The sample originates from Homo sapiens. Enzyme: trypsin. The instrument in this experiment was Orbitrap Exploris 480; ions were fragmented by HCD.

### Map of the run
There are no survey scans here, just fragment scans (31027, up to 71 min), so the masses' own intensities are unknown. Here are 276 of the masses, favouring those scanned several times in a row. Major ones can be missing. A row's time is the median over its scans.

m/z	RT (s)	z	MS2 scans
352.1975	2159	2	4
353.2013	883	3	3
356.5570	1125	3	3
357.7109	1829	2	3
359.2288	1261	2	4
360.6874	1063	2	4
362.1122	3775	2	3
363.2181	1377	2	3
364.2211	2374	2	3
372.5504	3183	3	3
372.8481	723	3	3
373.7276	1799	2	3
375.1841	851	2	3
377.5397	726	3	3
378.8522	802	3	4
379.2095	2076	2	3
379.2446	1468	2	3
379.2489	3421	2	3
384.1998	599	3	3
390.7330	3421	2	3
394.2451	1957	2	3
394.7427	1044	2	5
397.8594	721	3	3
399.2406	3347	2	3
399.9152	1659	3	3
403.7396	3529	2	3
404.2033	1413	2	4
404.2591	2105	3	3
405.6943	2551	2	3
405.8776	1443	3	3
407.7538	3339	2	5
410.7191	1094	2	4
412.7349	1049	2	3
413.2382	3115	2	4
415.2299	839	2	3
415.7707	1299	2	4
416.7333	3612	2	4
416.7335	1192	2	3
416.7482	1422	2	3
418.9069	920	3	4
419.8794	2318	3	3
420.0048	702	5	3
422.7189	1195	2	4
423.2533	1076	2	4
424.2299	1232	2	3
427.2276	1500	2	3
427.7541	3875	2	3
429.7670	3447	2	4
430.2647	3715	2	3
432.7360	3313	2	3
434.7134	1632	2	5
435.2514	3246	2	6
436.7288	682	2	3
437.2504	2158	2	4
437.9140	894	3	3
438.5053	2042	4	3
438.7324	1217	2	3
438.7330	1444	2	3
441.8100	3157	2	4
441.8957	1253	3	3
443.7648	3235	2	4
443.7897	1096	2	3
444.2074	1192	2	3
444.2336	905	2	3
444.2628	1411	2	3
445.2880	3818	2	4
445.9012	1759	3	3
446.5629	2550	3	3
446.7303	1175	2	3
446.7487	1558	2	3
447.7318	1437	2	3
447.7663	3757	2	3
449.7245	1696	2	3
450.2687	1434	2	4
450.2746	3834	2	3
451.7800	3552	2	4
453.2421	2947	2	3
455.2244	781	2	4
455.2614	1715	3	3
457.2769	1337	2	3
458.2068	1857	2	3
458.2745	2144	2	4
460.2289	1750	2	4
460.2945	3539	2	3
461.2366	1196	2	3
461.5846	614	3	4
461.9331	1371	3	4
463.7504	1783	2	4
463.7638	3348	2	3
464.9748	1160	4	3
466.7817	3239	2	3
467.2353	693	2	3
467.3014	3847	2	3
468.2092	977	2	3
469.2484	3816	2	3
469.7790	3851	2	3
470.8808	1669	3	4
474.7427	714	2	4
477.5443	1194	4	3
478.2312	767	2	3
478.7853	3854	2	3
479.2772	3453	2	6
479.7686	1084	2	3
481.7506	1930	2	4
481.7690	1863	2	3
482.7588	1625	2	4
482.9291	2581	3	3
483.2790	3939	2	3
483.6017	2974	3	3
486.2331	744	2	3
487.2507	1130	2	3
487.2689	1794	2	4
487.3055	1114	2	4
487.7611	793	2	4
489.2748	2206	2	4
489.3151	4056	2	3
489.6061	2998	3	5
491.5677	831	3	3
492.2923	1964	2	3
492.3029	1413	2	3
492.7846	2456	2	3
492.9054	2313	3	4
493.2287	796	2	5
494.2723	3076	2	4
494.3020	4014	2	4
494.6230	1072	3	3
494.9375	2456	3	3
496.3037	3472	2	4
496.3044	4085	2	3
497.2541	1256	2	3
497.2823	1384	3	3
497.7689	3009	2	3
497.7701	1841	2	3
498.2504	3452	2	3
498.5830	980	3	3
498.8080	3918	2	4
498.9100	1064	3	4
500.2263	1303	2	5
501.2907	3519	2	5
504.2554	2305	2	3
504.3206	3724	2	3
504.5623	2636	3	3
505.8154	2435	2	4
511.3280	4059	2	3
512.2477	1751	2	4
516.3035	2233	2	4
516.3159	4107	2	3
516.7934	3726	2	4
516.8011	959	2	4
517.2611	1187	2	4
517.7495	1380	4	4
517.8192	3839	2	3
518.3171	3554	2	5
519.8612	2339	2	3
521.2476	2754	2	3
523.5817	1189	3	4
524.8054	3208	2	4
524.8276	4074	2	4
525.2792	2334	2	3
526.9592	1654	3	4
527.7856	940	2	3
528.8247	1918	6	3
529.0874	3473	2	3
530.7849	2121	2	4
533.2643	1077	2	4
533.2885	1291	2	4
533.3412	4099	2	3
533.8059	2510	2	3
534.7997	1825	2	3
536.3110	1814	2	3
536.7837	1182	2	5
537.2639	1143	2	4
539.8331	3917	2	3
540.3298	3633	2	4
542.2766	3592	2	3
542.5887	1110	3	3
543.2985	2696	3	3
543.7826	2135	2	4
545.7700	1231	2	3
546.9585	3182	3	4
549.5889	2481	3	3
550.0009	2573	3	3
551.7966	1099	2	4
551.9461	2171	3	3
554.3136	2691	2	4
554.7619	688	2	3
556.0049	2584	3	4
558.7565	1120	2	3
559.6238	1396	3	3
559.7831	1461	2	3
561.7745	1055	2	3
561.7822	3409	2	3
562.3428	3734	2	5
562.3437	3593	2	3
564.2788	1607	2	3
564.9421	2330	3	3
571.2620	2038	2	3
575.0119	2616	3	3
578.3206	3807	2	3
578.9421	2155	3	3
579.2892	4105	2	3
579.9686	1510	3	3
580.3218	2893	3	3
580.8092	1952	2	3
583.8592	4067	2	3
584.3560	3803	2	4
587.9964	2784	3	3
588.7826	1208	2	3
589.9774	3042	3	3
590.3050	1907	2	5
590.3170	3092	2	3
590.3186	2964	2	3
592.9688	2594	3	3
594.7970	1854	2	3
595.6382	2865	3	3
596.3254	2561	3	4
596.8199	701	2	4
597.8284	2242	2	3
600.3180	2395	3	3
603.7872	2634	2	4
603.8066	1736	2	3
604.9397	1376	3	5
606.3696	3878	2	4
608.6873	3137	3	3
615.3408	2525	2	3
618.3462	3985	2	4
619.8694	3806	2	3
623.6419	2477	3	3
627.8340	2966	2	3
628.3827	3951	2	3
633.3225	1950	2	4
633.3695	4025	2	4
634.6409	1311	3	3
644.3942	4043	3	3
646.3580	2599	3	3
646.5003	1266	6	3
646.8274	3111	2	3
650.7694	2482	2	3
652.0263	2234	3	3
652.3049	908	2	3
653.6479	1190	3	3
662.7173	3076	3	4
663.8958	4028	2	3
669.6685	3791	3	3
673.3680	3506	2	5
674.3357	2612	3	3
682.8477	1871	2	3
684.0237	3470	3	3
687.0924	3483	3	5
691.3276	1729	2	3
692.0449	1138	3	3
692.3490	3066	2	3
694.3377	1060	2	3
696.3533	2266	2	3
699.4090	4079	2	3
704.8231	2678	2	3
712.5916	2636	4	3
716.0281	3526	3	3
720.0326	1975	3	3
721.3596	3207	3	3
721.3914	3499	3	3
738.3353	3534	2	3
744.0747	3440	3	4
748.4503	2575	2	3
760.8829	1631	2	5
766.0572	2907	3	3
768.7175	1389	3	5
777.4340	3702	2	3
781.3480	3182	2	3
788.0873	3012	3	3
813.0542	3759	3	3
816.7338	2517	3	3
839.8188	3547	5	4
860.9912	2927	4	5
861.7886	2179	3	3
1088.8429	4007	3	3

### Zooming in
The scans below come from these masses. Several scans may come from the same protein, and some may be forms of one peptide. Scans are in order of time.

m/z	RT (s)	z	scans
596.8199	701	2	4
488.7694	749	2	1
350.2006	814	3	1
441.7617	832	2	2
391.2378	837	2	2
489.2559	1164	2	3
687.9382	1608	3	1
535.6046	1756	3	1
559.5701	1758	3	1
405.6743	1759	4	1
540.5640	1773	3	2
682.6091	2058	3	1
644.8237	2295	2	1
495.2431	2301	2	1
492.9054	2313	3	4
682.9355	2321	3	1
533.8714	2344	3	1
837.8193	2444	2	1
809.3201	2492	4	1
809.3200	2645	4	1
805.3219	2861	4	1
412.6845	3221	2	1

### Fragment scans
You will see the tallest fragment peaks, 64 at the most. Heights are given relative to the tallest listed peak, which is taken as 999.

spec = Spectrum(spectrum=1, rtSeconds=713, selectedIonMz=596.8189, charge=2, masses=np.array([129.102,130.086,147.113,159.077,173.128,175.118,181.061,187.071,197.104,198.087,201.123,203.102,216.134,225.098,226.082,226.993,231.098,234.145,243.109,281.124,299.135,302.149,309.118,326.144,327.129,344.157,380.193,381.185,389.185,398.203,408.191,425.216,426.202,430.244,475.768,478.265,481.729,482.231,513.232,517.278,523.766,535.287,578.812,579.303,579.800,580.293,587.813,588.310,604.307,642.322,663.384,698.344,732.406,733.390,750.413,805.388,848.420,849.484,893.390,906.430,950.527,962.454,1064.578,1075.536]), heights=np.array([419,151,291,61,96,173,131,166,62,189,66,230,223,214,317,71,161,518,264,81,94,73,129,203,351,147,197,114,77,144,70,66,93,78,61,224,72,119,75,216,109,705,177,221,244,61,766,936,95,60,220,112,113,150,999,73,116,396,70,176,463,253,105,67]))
Identified fragments: y1 147.113, y2 234.145, y4 478.265, y5 535.287, y6 663.384, y7 750.413, y8 849.484, y9 950.527, y9++ 475.768, y10 1064.578, b2 243.109, b3 344.157, b10++ 523.766, y1-H2O 129.102, y1-NH3 130.086, y2-H2O 216.134, y5-H2O 517.278, y7-H2O 732.406, y7-NH3 733.390, b2-H2O 225.098, b2-NH3 226.082, b3-H2O 326.144, b3-NH3 327.129, b4-H2O 425.216, b4-NH3 426.202, b5-NH3 513.232, b7-NH3 698.344, b8-NH3++ 398.203, precursor-H2O++ 587.813, precursor-NH3++ 588.310, internal TV-CO 173.128, internal TV 201.123, internal GPF 302.149, internal KGPF 430.244
Peptide call: QNTVSKGPFSK, 0.99
Source protein: Histone acetyltransferase KAT6A (KAT6A, Q92794)

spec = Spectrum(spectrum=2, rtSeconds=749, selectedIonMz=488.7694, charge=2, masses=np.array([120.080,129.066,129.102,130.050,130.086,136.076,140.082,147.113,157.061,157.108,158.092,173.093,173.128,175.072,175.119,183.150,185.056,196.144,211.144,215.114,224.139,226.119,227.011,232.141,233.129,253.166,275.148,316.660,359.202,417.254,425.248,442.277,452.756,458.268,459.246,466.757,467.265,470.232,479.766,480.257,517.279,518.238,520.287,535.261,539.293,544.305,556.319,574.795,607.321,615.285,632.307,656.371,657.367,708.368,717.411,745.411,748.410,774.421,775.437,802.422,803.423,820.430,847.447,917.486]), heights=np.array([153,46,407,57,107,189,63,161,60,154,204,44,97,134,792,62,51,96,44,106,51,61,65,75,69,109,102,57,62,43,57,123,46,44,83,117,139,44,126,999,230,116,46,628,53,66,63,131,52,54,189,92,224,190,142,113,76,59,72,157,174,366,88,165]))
Identified fragments: y1 175.119, y2 232.141, y4 442.277, y5 556.319, y6 657.367, y7 820.430, b4 535.261, b5 632.307, b5++ 316.660, b7 802.422, y1-H2O 157.108, y1-NH3 158.092, y2-NH3 215.114, y4-NH3 425.248, y5-NH3 539.293, b4-NH3 518.238, b5-NH3 615.285, a7 774.421, precursor-H2O++ 479.766, precursor-NH3++ 480.257, internal PI-CO 183.150, internal PI 211.144, imm. Y 136.076
Peptide call: RYTNPIGR, 0.99
Source protein: Histone acetyltransferase KAT6A (KAT6A, Q92794)

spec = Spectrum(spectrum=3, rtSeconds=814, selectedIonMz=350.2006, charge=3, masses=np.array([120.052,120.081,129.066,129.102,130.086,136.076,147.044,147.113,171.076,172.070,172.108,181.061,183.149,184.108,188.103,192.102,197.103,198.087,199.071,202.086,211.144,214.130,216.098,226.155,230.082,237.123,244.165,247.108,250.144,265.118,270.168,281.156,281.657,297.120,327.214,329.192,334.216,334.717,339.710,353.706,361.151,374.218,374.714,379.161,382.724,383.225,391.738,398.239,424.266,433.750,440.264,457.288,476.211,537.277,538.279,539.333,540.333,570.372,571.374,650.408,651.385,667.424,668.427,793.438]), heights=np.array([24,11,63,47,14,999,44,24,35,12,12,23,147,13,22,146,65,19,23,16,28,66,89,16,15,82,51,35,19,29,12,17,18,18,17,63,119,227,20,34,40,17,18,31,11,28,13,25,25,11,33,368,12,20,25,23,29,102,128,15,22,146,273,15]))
Identified fragments: y1 147.113, y2 244.165, y4 457.288, y5 570.372, y6 667.424, y6++ 334.216, b2 265.118, b3 379.161, b4 476.211, y1-H2O 129.102, y1-NH3 130.086, y2-H2O 226.155, y4-NH3 440.264, y7-NH3++ 382.724, b2-H2O 247.108, b3-H2O 361.151, a2 237.123, internal PI-CO 183.149, internal TN-CO 188.103, internal TN-H2O 198.087, internal PI 211.144, internal GR 214.130, internal TN 216.098, internal IGR 327.214, internal PIGR 424.266, imm. Y 136.076, y6++ 13C 334.717, y7-NH3++ 13C 383.225, y5 13C 571.374, y6 13C 668.427
Peptide call: YTNPIGRPK selected as M+3, 0.99
Source protein: Histone acetyltransferase KAT6A (KAT6A, Q92794)

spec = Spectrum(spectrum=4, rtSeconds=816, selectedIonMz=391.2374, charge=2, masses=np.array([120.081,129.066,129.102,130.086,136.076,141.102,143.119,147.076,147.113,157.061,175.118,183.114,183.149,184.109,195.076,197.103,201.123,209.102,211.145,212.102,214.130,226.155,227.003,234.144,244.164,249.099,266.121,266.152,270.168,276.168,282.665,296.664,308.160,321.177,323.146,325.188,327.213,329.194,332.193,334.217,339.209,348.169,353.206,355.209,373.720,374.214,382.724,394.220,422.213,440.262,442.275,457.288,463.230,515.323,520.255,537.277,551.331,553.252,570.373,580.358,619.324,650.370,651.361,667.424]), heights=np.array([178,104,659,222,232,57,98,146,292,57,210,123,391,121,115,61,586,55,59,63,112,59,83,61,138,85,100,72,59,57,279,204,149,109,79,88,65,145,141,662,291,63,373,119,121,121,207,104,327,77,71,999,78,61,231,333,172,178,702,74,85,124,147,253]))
Identified fragments: y1 147.113, y2 244.164, y4 457.288, y5 570.373, y6 667.424, y6++ 334.217, b2 212.102, b3 325.188, y1-H2O 129.102, y1-NH3 130.086, y2-H2O 226.155, y4-NH3 440.262, b2-NH3 195.076, b3-NH3 308.160, a2 184.109, precursor-NH3++ 382.724, internal IGR 327.213
Peptide call: NPIGRPK, 0.95
Source protein: Histone acetyltransferase KAT6A (KAT6A, Q92794)

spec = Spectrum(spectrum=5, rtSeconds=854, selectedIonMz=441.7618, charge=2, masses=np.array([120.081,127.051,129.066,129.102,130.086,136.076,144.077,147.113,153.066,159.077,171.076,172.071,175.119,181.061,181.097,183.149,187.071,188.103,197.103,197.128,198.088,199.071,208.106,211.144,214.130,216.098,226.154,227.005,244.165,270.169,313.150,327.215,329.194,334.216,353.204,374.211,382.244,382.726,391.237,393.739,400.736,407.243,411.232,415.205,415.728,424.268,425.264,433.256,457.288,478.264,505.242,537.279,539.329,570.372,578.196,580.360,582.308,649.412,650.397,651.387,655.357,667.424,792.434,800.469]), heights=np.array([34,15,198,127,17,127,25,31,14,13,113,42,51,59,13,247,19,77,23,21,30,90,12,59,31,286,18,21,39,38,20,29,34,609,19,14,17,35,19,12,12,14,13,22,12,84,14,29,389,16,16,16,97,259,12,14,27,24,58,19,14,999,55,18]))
Relative to scan 4, the neutral mass is about 101.05 Da heavier. The peaks in common include scan 4's y1, y2, y4, y5, y6 and y6++. Shifted by that mass: scan 4's b2 to 313.150 (b3 here).
Identified fragments: y1 147.113, y2 244.165, y4 457.288, y5 570.372, y6 667.424, y6++ 334.216, y7++ 391.237, b2 216.098, b3 313.150, y1-H2O 129.102, y1-NH3 130.086, y2-H2O 226.154, y6-NH3 650.397, y7-NH3++ 382.726, b2-H2O 198.088, b2-NH3 199.071, a2 188.103, internal PI-CO 183.149, internal PI 211.144, internal GR 214.130, internal IGR 327.215, internal PIGR 424.268
Peptide call: TNPIGRPK, 0.99
Source protein: Histone acetyltransferase KAT6A (KAT6A, Q92794)

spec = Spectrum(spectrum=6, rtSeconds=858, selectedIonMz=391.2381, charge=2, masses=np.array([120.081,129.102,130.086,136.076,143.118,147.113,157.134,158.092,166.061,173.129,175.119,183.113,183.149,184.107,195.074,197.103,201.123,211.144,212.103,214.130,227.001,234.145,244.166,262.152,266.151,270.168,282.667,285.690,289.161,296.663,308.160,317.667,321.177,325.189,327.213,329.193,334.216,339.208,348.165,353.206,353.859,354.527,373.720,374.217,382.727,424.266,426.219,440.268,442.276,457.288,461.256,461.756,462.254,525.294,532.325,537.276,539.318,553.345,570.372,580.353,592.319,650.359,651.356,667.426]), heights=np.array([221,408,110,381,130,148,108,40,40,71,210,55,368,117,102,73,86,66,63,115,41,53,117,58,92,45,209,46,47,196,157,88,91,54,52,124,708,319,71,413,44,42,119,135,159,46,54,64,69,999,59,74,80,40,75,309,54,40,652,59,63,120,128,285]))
Same precursor as scan 4. The peaks in common include scan 4's b2, b3, y1, y2, y4, y5, y6 and y6++.
Identified fragments: y1 147.113, y2 244.166, y4 457.288, y5 570.372, y5++ 285.690, y6 667.426, y6++ 334.216, b2 212.103, b3 325.189, y1-H2O 129.102, y1-NH3 130.086, y5-NH3 553.345, b2-NH3 195.074, b3-NH3 308.160, a2 184.107, precursor-NH3++ 382.727, internal IGR 327.213, internal PIGR 424.266
Peptide call: NPIGRPK, 0.95
Source protein: Histone acetyltransferase KAT6A (KAT6A, Q92794)

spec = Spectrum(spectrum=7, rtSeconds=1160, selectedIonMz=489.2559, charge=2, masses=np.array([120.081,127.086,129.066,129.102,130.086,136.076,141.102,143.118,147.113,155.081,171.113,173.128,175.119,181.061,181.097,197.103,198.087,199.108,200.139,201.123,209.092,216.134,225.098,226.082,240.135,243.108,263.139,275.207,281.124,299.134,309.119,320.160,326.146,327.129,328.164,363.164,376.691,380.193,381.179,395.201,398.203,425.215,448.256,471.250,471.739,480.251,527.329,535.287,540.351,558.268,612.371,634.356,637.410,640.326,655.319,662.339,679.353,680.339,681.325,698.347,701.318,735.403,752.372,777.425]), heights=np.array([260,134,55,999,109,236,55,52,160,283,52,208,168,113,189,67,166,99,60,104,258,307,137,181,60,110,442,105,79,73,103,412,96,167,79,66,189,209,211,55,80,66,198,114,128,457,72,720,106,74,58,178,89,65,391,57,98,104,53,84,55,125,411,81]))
Compared with scan 1, this peptide measures about 215.13 Da lighter. The peaks in common include that scan's b2. Shifted by that mass: scan 1's y4 to 263.139 (y2 here), y5 to 320.160 (y3 here), y6 to 448.256 (y4 here), y7 to 535.287 (y5 here), y8 to 634.356 (y6 here).
Identified fragments: y2 263.139, y3 320.160, y4 448.256, y5 535.287, y6 634.356, y7 735.403, b2 243.108, b2-H2O 225.098, b2-NH3 226.082, b3-H2O 326.146, b3-NH3 327.129, b4-H2O 425.215, b7-NH3 698.347, b8-NH3++ 398.203, precursor-H2O++ 480.251, imm. F 120.081
Peptide call: QNTVSKGPF, 0.99
Source protein: Histone acetyltransferase KAT6A (KAT6A, Q92794)

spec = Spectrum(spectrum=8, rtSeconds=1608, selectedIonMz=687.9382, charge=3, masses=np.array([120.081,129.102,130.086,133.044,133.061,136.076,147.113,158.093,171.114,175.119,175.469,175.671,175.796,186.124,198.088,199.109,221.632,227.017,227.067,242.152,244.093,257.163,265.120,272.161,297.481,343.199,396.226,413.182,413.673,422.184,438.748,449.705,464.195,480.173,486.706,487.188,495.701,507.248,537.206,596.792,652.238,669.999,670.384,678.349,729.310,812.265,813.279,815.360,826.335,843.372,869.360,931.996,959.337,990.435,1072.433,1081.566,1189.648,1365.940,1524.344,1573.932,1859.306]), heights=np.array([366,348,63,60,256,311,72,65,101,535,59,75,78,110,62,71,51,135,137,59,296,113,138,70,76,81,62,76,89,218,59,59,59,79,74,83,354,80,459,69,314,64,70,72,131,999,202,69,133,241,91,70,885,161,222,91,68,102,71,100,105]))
Identified fragments: y1 175.119, y4 537.206, y5 652.238, y6 812.265, y7 959.337, y7++ 480.173, y8 1072.433, b2 244.093, b7 729.310, b8 843.372, b8++ 422.184, b9++ 495.701, y1-NH3 158.093, b2-NH3 227.067, b8-NH3 826.335, b8-H2O++ 413.182, b8-NH3++ 413.673, b9-NH3++ 487.188, a8 815.360, internal GK 186.124, imm. F 120.081, imm. C(cam) 133.044
Peptide call: DQGKNADNM[+15.9949]LFC[+57.0215]DSC[+57.0215]DR, 0.99
Source protein: Histone acetyltransferase KAT6A (KAT6A, Q92794)

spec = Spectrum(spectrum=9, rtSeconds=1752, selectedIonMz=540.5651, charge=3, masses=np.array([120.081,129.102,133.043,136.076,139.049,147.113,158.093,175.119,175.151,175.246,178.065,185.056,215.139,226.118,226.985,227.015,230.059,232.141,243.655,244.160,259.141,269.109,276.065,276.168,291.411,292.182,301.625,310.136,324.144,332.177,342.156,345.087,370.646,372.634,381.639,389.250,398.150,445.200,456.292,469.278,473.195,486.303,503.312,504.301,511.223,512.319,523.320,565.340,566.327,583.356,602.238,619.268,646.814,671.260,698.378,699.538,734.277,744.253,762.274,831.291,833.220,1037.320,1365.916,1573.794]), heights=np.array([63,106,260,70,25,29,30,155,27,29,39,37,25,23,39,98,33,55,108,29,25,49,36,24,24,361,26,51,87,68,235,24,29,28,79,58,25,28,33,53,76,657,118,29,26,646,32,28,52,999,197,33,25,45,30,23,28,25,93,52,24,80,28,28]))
Identified fragments: y1 175.119, y2 276.168, y3 389.250, y4 486.303, y4++ 243.655, y5 583.356, y5++ 292.182, y6 698.378, b3 342.156, b4 473.195, b5 602.238, b5++ 301.625, b6 762.274, b6++ 381.639, b8 1037.320, y1-NH3 158.093, y2-NH3 259.141, y4-NH3 469.278, y5-H2O 565.340, y5-NH3 566.327, b3-H2O 324.144, b6-H2O 744.253, b6-H2O++ 372.634, a4 445.200, a6 734.277, internal LT 215.139, internal HM 269.109, internal C[+57.0215]D 276.065, internal HME 398.150, imm. F 120.081, imm. C(cam) 133.043
Peptide call: GFHMEC[+57.0215]C[+57.0215]DPPLTR, 0.99
Source protein: Histone acetyltransferase KAT6A (KAT6A, Q92794)

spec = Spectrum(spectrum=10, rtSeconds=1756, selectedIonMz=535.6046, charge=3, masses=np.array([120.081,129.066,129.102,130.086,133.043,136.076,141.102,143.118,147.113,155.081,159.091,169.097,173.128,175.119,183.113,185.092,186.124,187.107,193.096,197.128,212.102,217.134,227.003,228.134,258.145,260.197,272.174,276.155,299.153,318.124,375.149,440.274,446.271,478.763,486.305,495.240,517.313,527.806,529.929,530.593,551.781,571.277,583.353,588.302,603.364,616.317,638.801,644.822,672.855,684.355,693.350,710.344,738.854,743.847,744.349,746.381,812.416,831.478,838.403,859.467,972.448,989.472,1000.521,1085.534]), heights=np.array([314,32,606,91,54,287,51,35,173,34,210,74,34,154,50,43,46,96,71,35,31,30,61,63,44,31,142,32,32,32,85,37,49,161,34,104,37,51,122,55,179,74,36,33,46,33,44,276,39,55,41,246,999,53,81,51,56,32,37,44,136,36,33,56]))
Identified fragments: y1 175.119, y2 272.174, y4 588.302, y7 989.472, y7++ 495.240, y8++ 551.781, y9++ 644.822, y10++ 710.344, y11++ 738.854, b2 186.124, b5 616.317, y4-NH3 571.277, y5-NH3 684.355, y6-NH3 812.416, y7-NH3 972.448, y8-NH3 1085.534, b2-NH3 169.097, b3-H2O 299.153, precursor-NH3+++ 529.929, internal MW 318.124, internal GMW 375.149, imm. C(cam) 133.043, imm. W 159.091
Peptide call: KGMWIC[+57.0215]QIC[+57.0215]RPR, 0.99
Source protein: Histone acetyltransferase KAT6A (KAT6A, Q92794)

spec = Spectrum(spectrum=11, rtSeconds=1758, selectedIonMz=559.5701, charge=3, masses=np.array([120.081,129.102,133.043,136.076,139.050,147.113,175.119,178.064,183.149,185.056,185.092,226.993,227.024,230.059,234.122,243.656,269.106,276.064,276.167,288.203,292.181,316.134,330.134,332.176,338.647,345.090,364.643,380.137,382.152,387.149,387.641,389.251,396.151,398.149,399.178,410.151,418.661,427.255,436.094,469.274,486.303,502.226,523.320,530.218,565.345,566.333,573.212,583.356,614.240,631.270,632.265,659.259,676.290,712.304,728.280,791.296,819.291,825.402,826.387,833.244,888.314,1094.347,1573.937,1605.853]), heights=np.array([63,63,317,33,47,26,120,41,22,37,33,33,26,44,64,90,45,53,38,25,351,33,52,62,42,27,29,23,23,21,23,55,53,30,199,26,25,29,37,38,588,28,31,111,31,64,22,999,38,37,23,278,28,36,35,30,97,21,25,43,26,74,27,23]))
Compared with scan 9, the neutral mass is about 57.01 Da heavier. The peaks in common include that scan's y1, y2, y3, y4, y4++, y5 and y5++. Moved by the same mass, divided by the ion's charge: scan 9's b3 to 399.178, b4 to 530.218, b5 to 659.259, b5++ to 330.134, b6 to 819.291.
Identified fragments: y1 175.119, y2 276.167, y3 389.251, y4 486.303, y4++ 243.656, y5 583.356, y5++ 292.181, b3 399.178, b4 530.218, b5 659.259, b5++ 330.134, b6 819.291, b6++ 410.151, b8 1094.347, y4-NH3 469.274, y5-H2O 565.345, y5-NH3 566.333, a2 234.122, a4 502.226, a5 631.270, a6 791.296, internal HM 269.106, internal C[+57.0215]D 276.064, internal HME-H2O 380.137, internal HME 398.149, internal C[+57.0215]C[+57.0215]D 436.094, imm. F 120.081, imm. C(cam) 133.043
Peptide call: [+57.0215]-GFHMEC[+57.0215]C[+57.0215]DPPLTR, 0.65; or GFH[+57.0215]MEC[+57.0215]C[+57.0215]DPPLTR, 0.05; or another sequence or form, 0.30
The site of the modification is ambiguous.
Source protein: Histone acetyltransferase KAT6A (KAT6A, Q92794), if the peptide is right

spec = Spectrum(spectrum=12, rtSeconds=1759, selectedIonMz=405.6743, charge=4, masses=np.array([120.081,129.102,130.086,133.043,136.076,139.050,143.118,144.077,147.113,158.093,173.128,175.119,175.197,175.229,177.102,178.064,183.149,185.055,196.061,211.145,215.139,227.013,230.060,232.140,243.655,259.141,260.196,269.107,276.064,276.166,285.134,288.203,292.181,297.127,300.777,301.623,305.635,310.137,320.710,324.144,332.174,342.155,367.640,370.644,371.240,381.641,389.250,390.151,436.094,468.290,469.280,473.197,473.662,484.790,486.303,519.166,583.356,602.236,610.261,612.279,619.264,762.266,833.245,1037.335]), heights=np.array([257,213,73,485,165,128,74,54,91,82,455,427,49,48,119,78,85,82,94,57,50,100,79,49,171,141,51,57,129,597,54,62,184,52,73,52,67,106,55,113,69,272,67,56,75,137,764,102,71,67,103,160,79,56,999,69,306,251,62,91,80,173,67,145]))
Same neutral mass as scan 9, at another charge and at about the same time. The peaks in common include scan 9's b8, y1, y2, y3, y4, y4++, y5 and y5++.
Identified fragments: y1 175.119, y2 276.166, y3 389.250, y4 486.303, y4++ 243.655, y5 583.356, y5++ 292.181, b3 342.155, b4 473.197, b5 602.236, b5++ 301.623, b6 762.266, b6++ 381.641, b8 1037.335, b8++ 519.166, y1-NH3 158.093, y2-NH3 259.141, y3-H2O 371.240, y4-H2O 468.290, y4-NH3 469.280, b3-H2O 324.144, a2 177.102, internal PL-CO 183.149, internal PL 211.145, internal LT 215.139, internal HM 269.107, internal C[+57.0215]D 276.064, internal FH 285.134, internal DPP 310.137, internal C[+57.0215]C[+57.0215]D 436.094, imm. F 120.081, imm. C(cam) 133.043
Peptide call: GFHMEC[+57.0215]C[+57.0215]DPPLTR, 0.99
Source protein: Histone acetyltransferase KAT6A (KAT6A, Q92794)

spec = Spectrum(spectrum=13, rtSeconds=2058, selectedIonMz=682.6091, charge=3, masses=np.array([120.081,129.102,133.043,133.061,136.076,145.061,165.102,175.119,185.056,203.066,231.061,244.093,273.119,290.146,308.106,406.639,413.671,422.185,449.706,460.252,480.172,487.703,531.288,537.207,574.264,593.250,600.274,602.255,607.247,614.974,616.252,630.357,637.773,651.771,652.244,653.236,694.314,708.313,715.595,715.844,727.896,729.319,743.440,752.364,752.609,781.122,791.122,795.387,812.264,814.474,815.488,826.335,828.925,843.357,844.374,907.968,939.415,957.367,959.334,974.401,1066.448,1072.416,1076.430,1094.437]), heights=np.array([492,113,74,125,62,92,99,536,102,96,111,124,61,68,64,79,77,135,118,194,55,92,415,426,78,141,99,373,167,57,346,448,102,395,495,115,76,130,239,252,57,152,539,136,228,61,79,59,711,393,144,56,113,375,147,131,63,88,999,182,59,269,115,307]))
Relative to scan 8, the neutral mass is about 15.99 Da lighter. Shared peaks include scan 8's b8++, y1, y4, y5, y6, y7, y7++ and y8. Moved by the same mass, divided by the ion's charge: scan 8's b9++ to 487.703.
Identified fragments: y1 175.119, y2 290.146, y4 537.207, y5 652.244, y6 812.264, y6++ 406.639, y7 959.334, y7++ 480.172, y8 1072.416, b2 244.093, b7 729.319, b8 843.357, b8++ 422.185, b9 974.401, b9++ 487.703, b8-NH3 826.335, b8-NH3++ 413.671, b9-NH3 957.367, a3 273.119, internal DS-H2O 185.056, internal DS 203.066, internal FC[+57.0215] 308.106, imm. F 120.081, imm. C(cam) 133.043
Peptide call: DQGKNADNMLFC[+57.0215]DSC[+57.0215]DR, 0.99
Source protein: Histone acetyltransferase KAT6A (KAT6A, Q92794)

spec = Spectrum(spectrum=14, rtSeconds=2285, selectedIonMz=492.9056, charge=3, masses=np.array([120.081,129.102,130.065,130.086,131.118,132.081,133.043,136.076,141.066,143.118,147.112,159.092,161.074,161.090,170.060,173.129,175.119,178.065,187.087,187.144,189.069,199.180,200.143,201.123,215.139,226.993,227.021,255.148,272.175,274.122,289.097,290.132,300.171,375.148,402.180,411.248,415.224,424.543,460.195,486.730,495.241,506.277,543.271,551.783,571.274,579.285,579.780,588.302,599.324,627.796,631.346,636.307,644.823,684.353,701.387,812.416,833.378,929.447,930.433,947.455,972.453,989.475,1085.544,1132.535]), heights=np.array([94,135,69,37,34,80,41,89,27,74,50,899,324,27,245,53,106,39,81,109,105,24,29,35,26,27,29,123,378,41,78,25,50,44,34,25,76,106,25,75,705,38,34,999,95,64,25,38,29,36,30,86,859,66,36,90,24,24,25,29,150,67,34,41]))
Against scan 10, this peptide measures about 128.10 Da lighter. The peaks in common include scan 10's y1, y2, y4, y7, y7++, y8++ and y9++.
Identified fragments: y1 175.119, y2 272.175, y4 588.302, y5 701.387, y6++ 415.224, y7 989.475, y7++ 495.241, y8++ 551.783, y9++ 644.823, b2 189.069, b3 375.148, y2-NH3 255.148, y3-NH3 411.248, y4-NH3 571.274, y6-NH3 812.416, y7-NH3 972.453, y7-NH3++ 486.730, y8-NH3++ 543.271, y9-NH3++ 636.307, a2 161.074, internal IC[+57.0215] 274.122, internal C[+57.0215]Q 289.097, internal WI 300.171, internal IC[+57.0215]Q 402.180, imm. C(cam) 133.043, imm. W 159.092
Peptide call: GMWIC[+57.0215]QIC[+57.0215]RPR, 0.99
Source protein: Histone acetyltransferase KAT6A (KAT6A, Q92794)

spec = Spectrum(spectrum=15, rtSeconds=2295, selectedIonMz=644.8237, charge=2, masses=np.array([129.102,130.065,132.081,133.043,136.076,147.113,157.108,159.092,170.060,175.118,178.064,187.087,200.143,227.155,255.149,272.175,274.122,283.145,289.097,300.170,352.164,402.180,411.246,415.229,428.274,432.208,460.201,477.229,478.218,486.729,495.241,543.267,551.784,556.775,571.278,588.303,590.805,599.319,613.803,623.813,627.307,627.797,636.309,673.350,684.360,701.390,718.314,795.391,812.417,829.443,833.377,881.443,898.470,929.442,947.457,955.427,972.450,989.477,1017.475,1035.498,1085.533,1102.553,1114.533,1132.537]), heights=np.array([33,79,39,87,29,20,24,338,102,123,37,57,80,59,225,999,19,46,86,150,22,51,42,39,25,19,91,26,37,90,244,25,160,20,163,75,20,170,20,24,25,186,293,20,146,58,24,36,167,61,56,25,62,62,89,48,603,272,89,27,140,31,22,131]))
Relative to scan 14, the neutral mass is about 188.06 Da lighter. Recurring here: that scan's y1, y2, y4, y5, y6++, y7, y7++ and y8++.
Identified fragments: y1 175.118, y2 272.175, y3 428.274, y4 588.303, y5 701.390, y6 829.443, y6++ 415.229, y7 989.477, y7++ 495.241, y8 1102.553, y8++ 551.784, b2 300.170, b3 460.201, b7 1017.475, b8 1114.533, y1-H2O 157.108, y2-NH3 255.149, y3-NH3 411.246, y4-NH3 571.278, y5-NH3 684.360, y6-NH3 812.417, y7-NH3 972.450, y7-NH3++ 486.729, y8-NH3 1085.533, y8-NH3++ 543.267, a3 432.208, precursor-NH3++ 636.309, internal IC[+57.0215] 274.122, internal C[+57.0215]Q 289.097, internal IC[+57.0215]Q 402.180, imm. C(cam) 133.043, imm. W 159.092
Peptide call: WIC[+57.0215]QIC[+57.0215]RPR, 0.99
Source protein: Histone acetyltransferase KAT6A (KAT6A, Q92794)

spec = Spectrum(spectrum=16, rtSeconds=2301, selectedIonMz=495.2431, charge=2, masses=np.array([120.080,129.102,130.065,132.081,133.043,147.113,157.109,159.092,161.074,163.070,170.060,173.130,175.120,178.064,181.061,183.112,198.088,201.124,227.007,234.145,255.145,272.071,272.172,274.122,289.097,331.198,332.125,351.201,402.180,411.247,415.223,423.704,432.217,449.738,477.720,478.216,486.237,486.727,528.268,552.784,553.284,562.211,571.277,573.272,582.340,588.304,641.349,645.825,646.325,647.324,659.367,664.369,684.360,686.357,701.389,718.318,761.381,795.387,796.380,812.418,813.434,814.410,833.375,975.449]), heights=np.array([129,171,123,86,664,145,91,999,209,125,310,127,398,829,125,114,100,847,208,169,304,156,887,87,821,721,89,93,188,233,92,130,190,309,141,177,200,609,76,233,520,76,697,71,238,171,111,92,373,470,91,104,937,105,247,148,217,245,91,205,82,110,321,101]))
Relative to scan 15, the neutral mass is about 299.16 Da lighter. The peaks in common include that scan's y1, y2, y4, y5 and y6++. Moved by the same mass: that scan's b7 to 718.318 (b5 here).
Identified fragments: y1 175.120, y2 272.172, y4 588.304, y5 701.389, y5++ 351.201, y6++ 415.223, b2 289.097, b3 402.180, b4 562.211, b5 718.318, y1-H2O 157.109, y2-NH3 255.145, y3-NH3 411.247, y4-NH3 571.277, y5-NH3 684.360, y6-NH3 812.418, b2-NH3 272.071, a1 133.043, precursor-H2O++ 486.237, precursor-NH3++ 486.727, internal IC[+57.0215] 274.122
Peptide call: C[+57.0215]QIC[+57.0215]RPR, 0.99
Source protein: Histone acetyltransferase KAT6A (KAT6A, Q92794)

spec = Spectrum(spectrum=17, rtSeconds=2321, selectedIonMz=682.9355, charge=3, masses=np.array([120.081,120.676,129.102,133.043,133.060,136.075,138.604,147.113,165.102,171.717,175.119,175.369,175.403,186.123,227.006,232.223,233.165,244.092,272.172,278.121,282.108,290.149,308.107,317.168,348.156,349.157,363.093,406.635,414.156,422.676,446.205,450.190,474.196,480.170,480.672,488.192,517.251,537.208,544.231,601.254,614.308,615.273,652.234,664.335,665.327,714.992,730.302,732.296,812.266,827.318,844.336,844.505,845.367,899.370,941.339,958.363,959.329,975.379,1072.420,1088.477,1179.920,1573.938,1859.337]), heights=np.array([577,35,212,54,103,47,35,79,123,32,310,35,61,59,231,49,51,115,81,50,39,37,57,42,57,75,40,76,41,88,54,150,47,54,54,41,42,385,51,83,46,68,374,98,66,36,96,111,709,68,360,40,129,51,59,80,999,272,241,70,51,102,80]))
Compared with scan 13, this peptide measures about 0.98 Da heavier. Shared peaks include scan 13's y2, y4, y5, y6, y6++, y7, y7++ and y8. Moved by the same mass, divided by the ion's charge: that scan's b7 to 730.302, b8 to 844.336, b8++ to 422.676, b9 to 975.379, b9++ to 488.192.
Identified fragments: y1 175.119, y2 290.149, y4 537.208, y5 652.234, y6 812.266, y6++ 406.635, y7 959.329, y7++ 480.170, y8 1072.420, b2 244.092, b5 544.231, b6 615.273, b7 730.302, b8 844.336, b8++ 422.676, b9 975.379, b9++ 488.192, b10 1088.477, y7-H2O 941.339, b8-NH3 827.318, b8-NH3++ 414.156, b9-NH3 958.363, internal GK 186.123, internal FC[+57.0215] 308.107, imm. F 120.081, imm. C(cam) 133.043, y7++ 13C 480.672
Peptide call: DQGKN[+0.9840]ADNMLFC[+57.0215]DSC[+57.0215]DR, 0.95
Source protein: Histone acetyltransferase KAT6A (KAT6A, Q92794)

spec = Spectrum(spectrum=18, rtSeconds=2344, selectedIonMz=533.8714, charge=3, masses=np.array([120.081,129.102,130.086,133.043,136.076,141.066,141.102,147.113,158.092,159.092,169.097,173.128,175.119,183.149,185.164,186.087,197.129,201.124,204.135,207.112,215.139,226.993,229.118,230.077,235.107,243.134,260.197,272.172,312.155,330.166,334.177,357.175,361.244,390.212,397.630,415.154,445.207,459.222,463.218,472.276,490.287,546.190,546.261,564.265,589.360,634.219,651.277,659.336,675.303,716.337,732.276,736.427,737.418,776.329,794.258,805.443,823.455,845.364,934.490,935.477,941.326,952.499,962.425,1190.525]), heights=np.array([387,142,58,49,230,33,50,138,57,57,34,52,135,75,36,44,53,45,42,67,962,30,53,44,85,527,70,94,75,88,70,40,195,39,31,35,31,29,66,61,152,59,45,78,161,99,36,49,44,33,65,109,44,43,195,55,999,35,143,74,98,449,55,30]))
Identified fragments: y1 175.119, y5 634.219, y6 794.258, y6++ 397.630, y7 941.326, b2 186.087, b4 415.154, b5 546.190, a2 158.092, imm. F 120.081, imm. C(cam) 133.043
Peptide call: NADNMLFC[+57.0215]DS[-18.0106]C[+57.0215]DR, 0.30; or NADNMLFC[+57.0215]D[-18.0106]SC[+57.0215]DR, 0.20; or NADNMLFC[+57.0215]DSC[+57.0215]D[-18.0106]R, 0.20; or another sequence or form, 0.30
The site of the modification is ambiguous.
Source protein: Histone acetyltransferase KAT6A (KAT6A, Q92794) (or a close relative), if the peptide is right

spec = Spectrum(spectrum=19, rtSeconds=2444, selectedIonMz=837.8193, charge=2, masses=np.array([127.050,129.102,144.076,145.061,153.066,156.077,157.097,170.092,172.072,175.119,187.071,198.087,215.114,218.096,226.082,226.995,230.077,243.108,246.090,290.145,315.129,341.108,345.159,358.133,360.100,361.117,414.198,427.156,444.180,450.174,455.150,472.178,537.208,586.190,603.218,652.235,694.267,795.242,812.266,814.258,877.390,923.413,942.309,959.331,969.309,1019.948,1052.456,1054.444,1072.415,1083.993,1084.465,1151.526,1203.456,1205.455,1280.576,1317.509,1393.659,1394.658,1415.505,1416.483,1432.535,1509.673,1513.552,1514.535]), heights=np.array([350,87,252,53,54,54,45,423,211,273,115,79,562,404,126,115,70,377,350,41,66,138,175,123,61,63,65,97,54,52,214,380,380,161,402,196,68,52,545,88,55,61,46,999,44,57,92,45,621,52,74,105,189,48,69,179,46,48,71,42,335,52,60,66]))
Compared with scan 13, this peptide measures about 371.18 Da lighter. The peaks in common include scan 13's y1, y2, y4, y5, y6, y7 and y8. Moved by the same mass: that scan's b7 to 358.133 (b3 here), b8 to 472.178 (b4 here), b9 to 603.218 (b5 here).
Identified fragments: y1 175.119, y2 290.145, y3 450.174, y4 537.208, y5 652.235, y6 812.266, y7 959.331, y8 1072.415, y9 1203.456, y10 1317.509, y11 1432.535, b1 172.072, b2 243.108, b3 358.133, b4 472.178, b5 603.218, y6-NH3 795.242, y7-NH3 942.309, y11-NH3 1415.505, b2-NH3 226.082, b3-NH3 341.108, b4-NH3 455.150, b5-NH3 586.190, a1 144.076, a2 215.114, a4 444.180, internal AD 187.071, internal NM-CO 218.096, internal DN 230.077, internal NM 246.090, internal DNM 361.117
Peptide call: [+57.0215]-NADNMLFC[+57.0215]DSC[+57.0215]DR, 0.75; or another sequence or form, 0.25
Source protein: Histone acetyltransferase KAT6A (KAT6A, Q92794) (or a close relative), if the peptide is right

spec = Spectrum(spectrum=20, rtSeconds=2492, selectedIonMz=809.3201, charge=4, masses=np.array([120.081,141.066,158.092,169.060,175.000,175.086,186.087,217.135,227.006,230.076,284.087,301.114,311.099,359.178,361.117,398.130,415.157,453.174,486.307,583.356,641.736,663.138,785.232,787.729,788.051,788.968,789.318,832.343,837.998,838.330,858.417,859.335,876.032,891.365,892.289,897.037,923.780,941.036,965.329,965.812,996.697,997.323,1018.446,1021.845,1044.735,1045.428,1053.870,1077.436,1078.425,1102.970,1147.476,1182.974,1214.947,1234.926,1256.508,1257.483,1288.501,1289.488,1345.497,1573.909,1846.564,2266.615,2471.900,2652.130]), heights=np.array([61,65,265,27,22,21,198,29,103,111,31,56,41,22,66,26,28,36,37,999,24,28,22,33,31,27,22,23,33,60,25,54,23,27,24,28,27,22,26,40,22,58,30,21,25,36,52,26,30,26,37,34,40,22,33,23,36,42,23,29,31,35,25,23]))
Identified fragments: y4 486.307, y5 583.356, y7 858.417, y8 1018.446, y9 1147.476, y17++ 1077.436, y20++ 1288.501, y20+++ 859.335, y21+++ 897.037, b2 186.087, b3 301.114, b4 415.157, y20-CH4SO++ 1256.508, b2-NH3 169.060, b3-NH3 284.087, b4-NH3 398.130, b7-NH3 789.318, a2 158.092, internal DN 230.076, internal NML 359.178, internal DNM 361.117, imm. F 120.081
Peptide call: NADNMLFC[+57.0215]DSC[+57.0215]DRGFHM[+15.9949]EC[+57.0215]C[+57.0215]DPPLTR, 0.90
Source protein: Histone acetyltransferase KAT6A (KAT6A, Q92794)

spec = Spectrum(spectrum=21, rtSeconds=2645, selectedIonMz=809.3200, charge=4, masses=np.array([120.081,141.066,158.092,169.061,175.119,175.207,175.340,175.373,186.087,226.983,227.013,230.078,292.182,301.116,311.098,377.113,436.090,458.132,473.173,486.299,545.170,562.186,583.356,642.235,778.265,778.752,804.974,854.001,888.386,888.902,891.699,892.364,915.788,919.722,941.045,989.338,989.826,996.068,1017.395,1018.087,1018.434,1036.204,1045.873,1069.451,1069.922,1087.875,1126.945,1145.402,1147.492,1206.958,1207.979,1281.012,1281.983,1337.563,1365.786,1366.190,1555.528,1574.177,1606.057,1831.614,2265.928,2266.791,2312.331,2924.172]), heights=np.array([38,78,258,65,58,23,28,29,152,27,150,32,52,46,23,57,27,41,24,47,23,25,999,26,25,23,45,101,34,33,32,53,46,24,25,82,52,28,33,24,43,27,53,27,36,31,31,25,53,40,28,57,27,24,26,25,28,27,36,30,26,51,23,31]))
Same precursor as scan 20, but 3 min later. A modification may sit on another residue here, which would move the fragments between the two sites. Shared peaks include scan 20's b2, b3, y4, y5, y8 and y9.
Identified fragments: y1 175.119, y4 486.299, y5 583.356, y5++ 292.182, y8 1018.434, y9 1147.492, y14++ 888.386, y17++ 1069.451, y18++ 1126.945, y19++ 1206.958, y19+++ 804.974, y20+++ 854.001, y21+++ 891.699, b2 186.087, b3 301.116, b5 562.186, y16-NH3++ 1017.395, b2-NH3 169.061, b5-NH3 545.170, a2 158.092, internal DN 230.078, internal DNM[+15.9949] 377.113, imm. F 120.081
Peptide call: NADNM[+15.9949]LFC[+57.0215]DSC[+57.0215]DRGFHMEC[+57.0215]C[+57.0215]DPPLTR, 0.99
Source protein: Histone acetyltransferase KAT6A (KAT6A, Q92794)

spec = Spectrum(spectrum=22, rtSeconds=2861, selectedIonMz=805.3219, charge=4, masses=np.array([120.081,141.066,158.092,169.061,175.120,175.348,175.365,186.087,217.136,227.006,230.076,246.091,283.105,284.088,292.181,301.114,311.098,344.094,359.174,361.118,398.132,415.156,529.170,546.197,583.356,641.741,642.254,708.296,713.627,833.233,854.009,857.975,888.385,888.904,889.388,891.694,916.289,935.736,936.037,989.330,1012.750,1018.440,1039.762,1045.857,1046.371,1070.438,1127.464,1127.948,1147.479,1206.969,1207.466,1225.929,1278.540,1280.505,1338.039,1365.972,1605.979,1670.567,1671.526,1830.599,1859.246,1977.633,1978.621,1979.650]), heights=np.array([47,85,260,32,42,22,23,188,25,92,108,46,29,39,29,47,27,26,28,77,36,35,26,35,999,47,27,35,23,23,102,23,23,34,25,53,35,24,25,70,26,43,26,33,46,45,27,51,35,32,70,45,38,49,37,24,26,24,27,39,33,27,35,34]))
Compared with scan 21, this peptide measures about 15.99 Da lighter. The peaks in common include that scan's y5, y5++, y8, y9, y14++, y19++, y20+++ and y21+++. Moved by the same mass: scan 21's b5 to 546.197.
Identified fragments: y1 175.120, y5 583.356, y5++ 292.181, y8 1018.440, y9 1147.479, y10 1278.540, y11++ 708.296, y14++ 888.385, y19++ 1206.969, y20++ 1280.505, y20+++ 854.009, y21+++ 891.694, b2 186.087, b3 301.114, b4 415.156, b5 546.197, b2-NH3 169.061, b3-H2O 283.105, b3-NH3 284.088, b4-NH3 398.132, b5-NH3 529.170, b6-NH3 642.254, a2 158.092, internal DN 230.076, internal NM 246.091, internal NML 359.174, internal DNM 361.118, imm. F 120.081, y19++ 13C 1207.466
Peptide call: NADNMLFC[+57.0215]DSC[+57.0215]DRGFHMEC[+57.0215]C[+57.0215]DPPLTR, 0.99
Source protein: Histone acetyltransferase KAT6A (KAT6A, Q92794)

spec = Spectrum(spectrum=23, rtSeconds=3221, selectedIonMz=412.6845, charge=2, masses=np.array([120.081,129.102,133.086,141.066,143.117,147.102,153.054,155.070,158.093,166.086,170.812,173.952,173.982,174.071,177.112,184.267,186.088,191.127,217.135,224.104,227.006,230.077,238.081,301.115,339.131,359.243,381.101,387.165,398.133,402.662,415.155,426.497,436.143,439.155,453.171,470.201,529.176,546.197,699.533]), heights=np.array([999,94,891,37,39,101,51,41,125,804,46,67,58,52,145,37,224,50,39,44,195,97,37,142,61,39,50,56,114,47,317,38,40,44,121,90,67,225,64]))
Compared with scan 22, this peptide measures about 2393.90 Da lighter. Shared peaks include that scan's b2, b3, b4 and b5.
Identified fragments: y1 166.086, b2 186.088, b3 301.115, b4 415.155, b5 546.197, b4-NH3 398.133, b5-NH3 529.176, a2 158.093, a4 387.165, internal DN 230.077, imm. F 120.081
Peptide call: NADNMLF, 0.95
Source protein: Histone acetyltransferase KAT6A (KAT6A, Q92794) (or a close relative)

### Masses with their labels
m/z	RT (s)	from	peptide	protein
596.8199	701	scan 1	QNTVSKGPFSK	KAT6A
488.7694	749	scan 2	RYTNPIGR	KAT6A
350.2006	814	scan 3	YTNPIGRPK selected as M+3	KAT6A
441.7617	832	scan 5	TNPIGRPK	KAT6A
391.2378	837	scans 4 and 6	NPIGRPK	KAT6A
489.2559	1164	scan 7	QNTVSKGPF	KAT6A
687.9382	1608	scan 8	DQGKNADNM[+15.9949]LFC[+57.0215]DSC[+57.0215]DR	KAT6A
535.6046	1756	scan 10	KGMWIC[+57.0215]QIC[+57.0215]RPR	KAT6A
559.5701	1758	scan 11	[+57.0215]-GFHMEC[+57.0215]C[+57.0215]DPPLTR (uncertain)	KAT6A, if the peptide is right
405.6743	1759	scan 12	GFHMEC[+57.0215]C[+57.0215]DPPLTR	KAT6A
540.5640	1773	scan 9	GFHMEC[+57.0215]C[+57.0215]DPPLTR	KAT6A
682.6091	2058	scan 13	DQGKNADNMLFC[+57.0215]DSC[+57.0215]DR	KAT6A
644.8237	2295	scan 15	WIC[+57.0215]QIC[+57.0215]RPR	KAT6A
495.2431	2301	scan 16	C[+57.0215]QIC[+57.0215]RPR	KAT6A
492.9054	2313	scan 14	GMWIC[+57.0215]QIC[+57.0215]RPR	KAT6A
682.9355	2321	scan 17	DQGKN[+0.9840]ADNMLFC[+57.0215]DSC[+57.0215]DR	KAT6A
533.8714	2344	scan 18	NADNMLFC[+57.0215]DS[-18.0106]C[+57.0215]DR (only a guess)	KAT6A (or a close relative), if the peptide is right
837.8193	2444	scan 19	[+57.0215]-NADNMLFC[+57.0215]DSC[+57.0215]DR (uncertain)	KAT6A (or a close relative), if the peptide is right
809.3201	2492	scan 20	NADNMLFC[+57.0215]DSC[+57.0215]DRGFHM[+15.9949]EC[+57.0215]C[+57.0215]DPPLTR	KAT6A
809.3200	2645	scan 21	NADNM[+15.9949]LFC[+57.0215]DSC[+57.0215]DRGFHMEC[+57.0215]C[+57.0215]DPPLTR	KAT6A
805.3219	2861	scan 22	NADNMLFC[+57.0215]DSC[+57.0215]DRGFHMEC[+57.0215]C[+57.0215]DPPLTR	KAT6A
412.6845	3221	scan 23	NADNMLF	KAT6A (or a close relative)

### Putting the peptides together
- Scans 1, 2, 3, 4, 5, 6, 7, 8, 9, 10, 12, 13, 14, 15, 16, 17, 20, 21, 22 and 23: 14 peptides of Histone acetyltransferase KAT6A (KAT6A, Q92794). These scans cover residues 270-299, 302-313, 330-339 and 345-355 of its 2004 residues. 1 of the peptides could also come from a close relative. Scans 11, 18 and 19 may belong here too.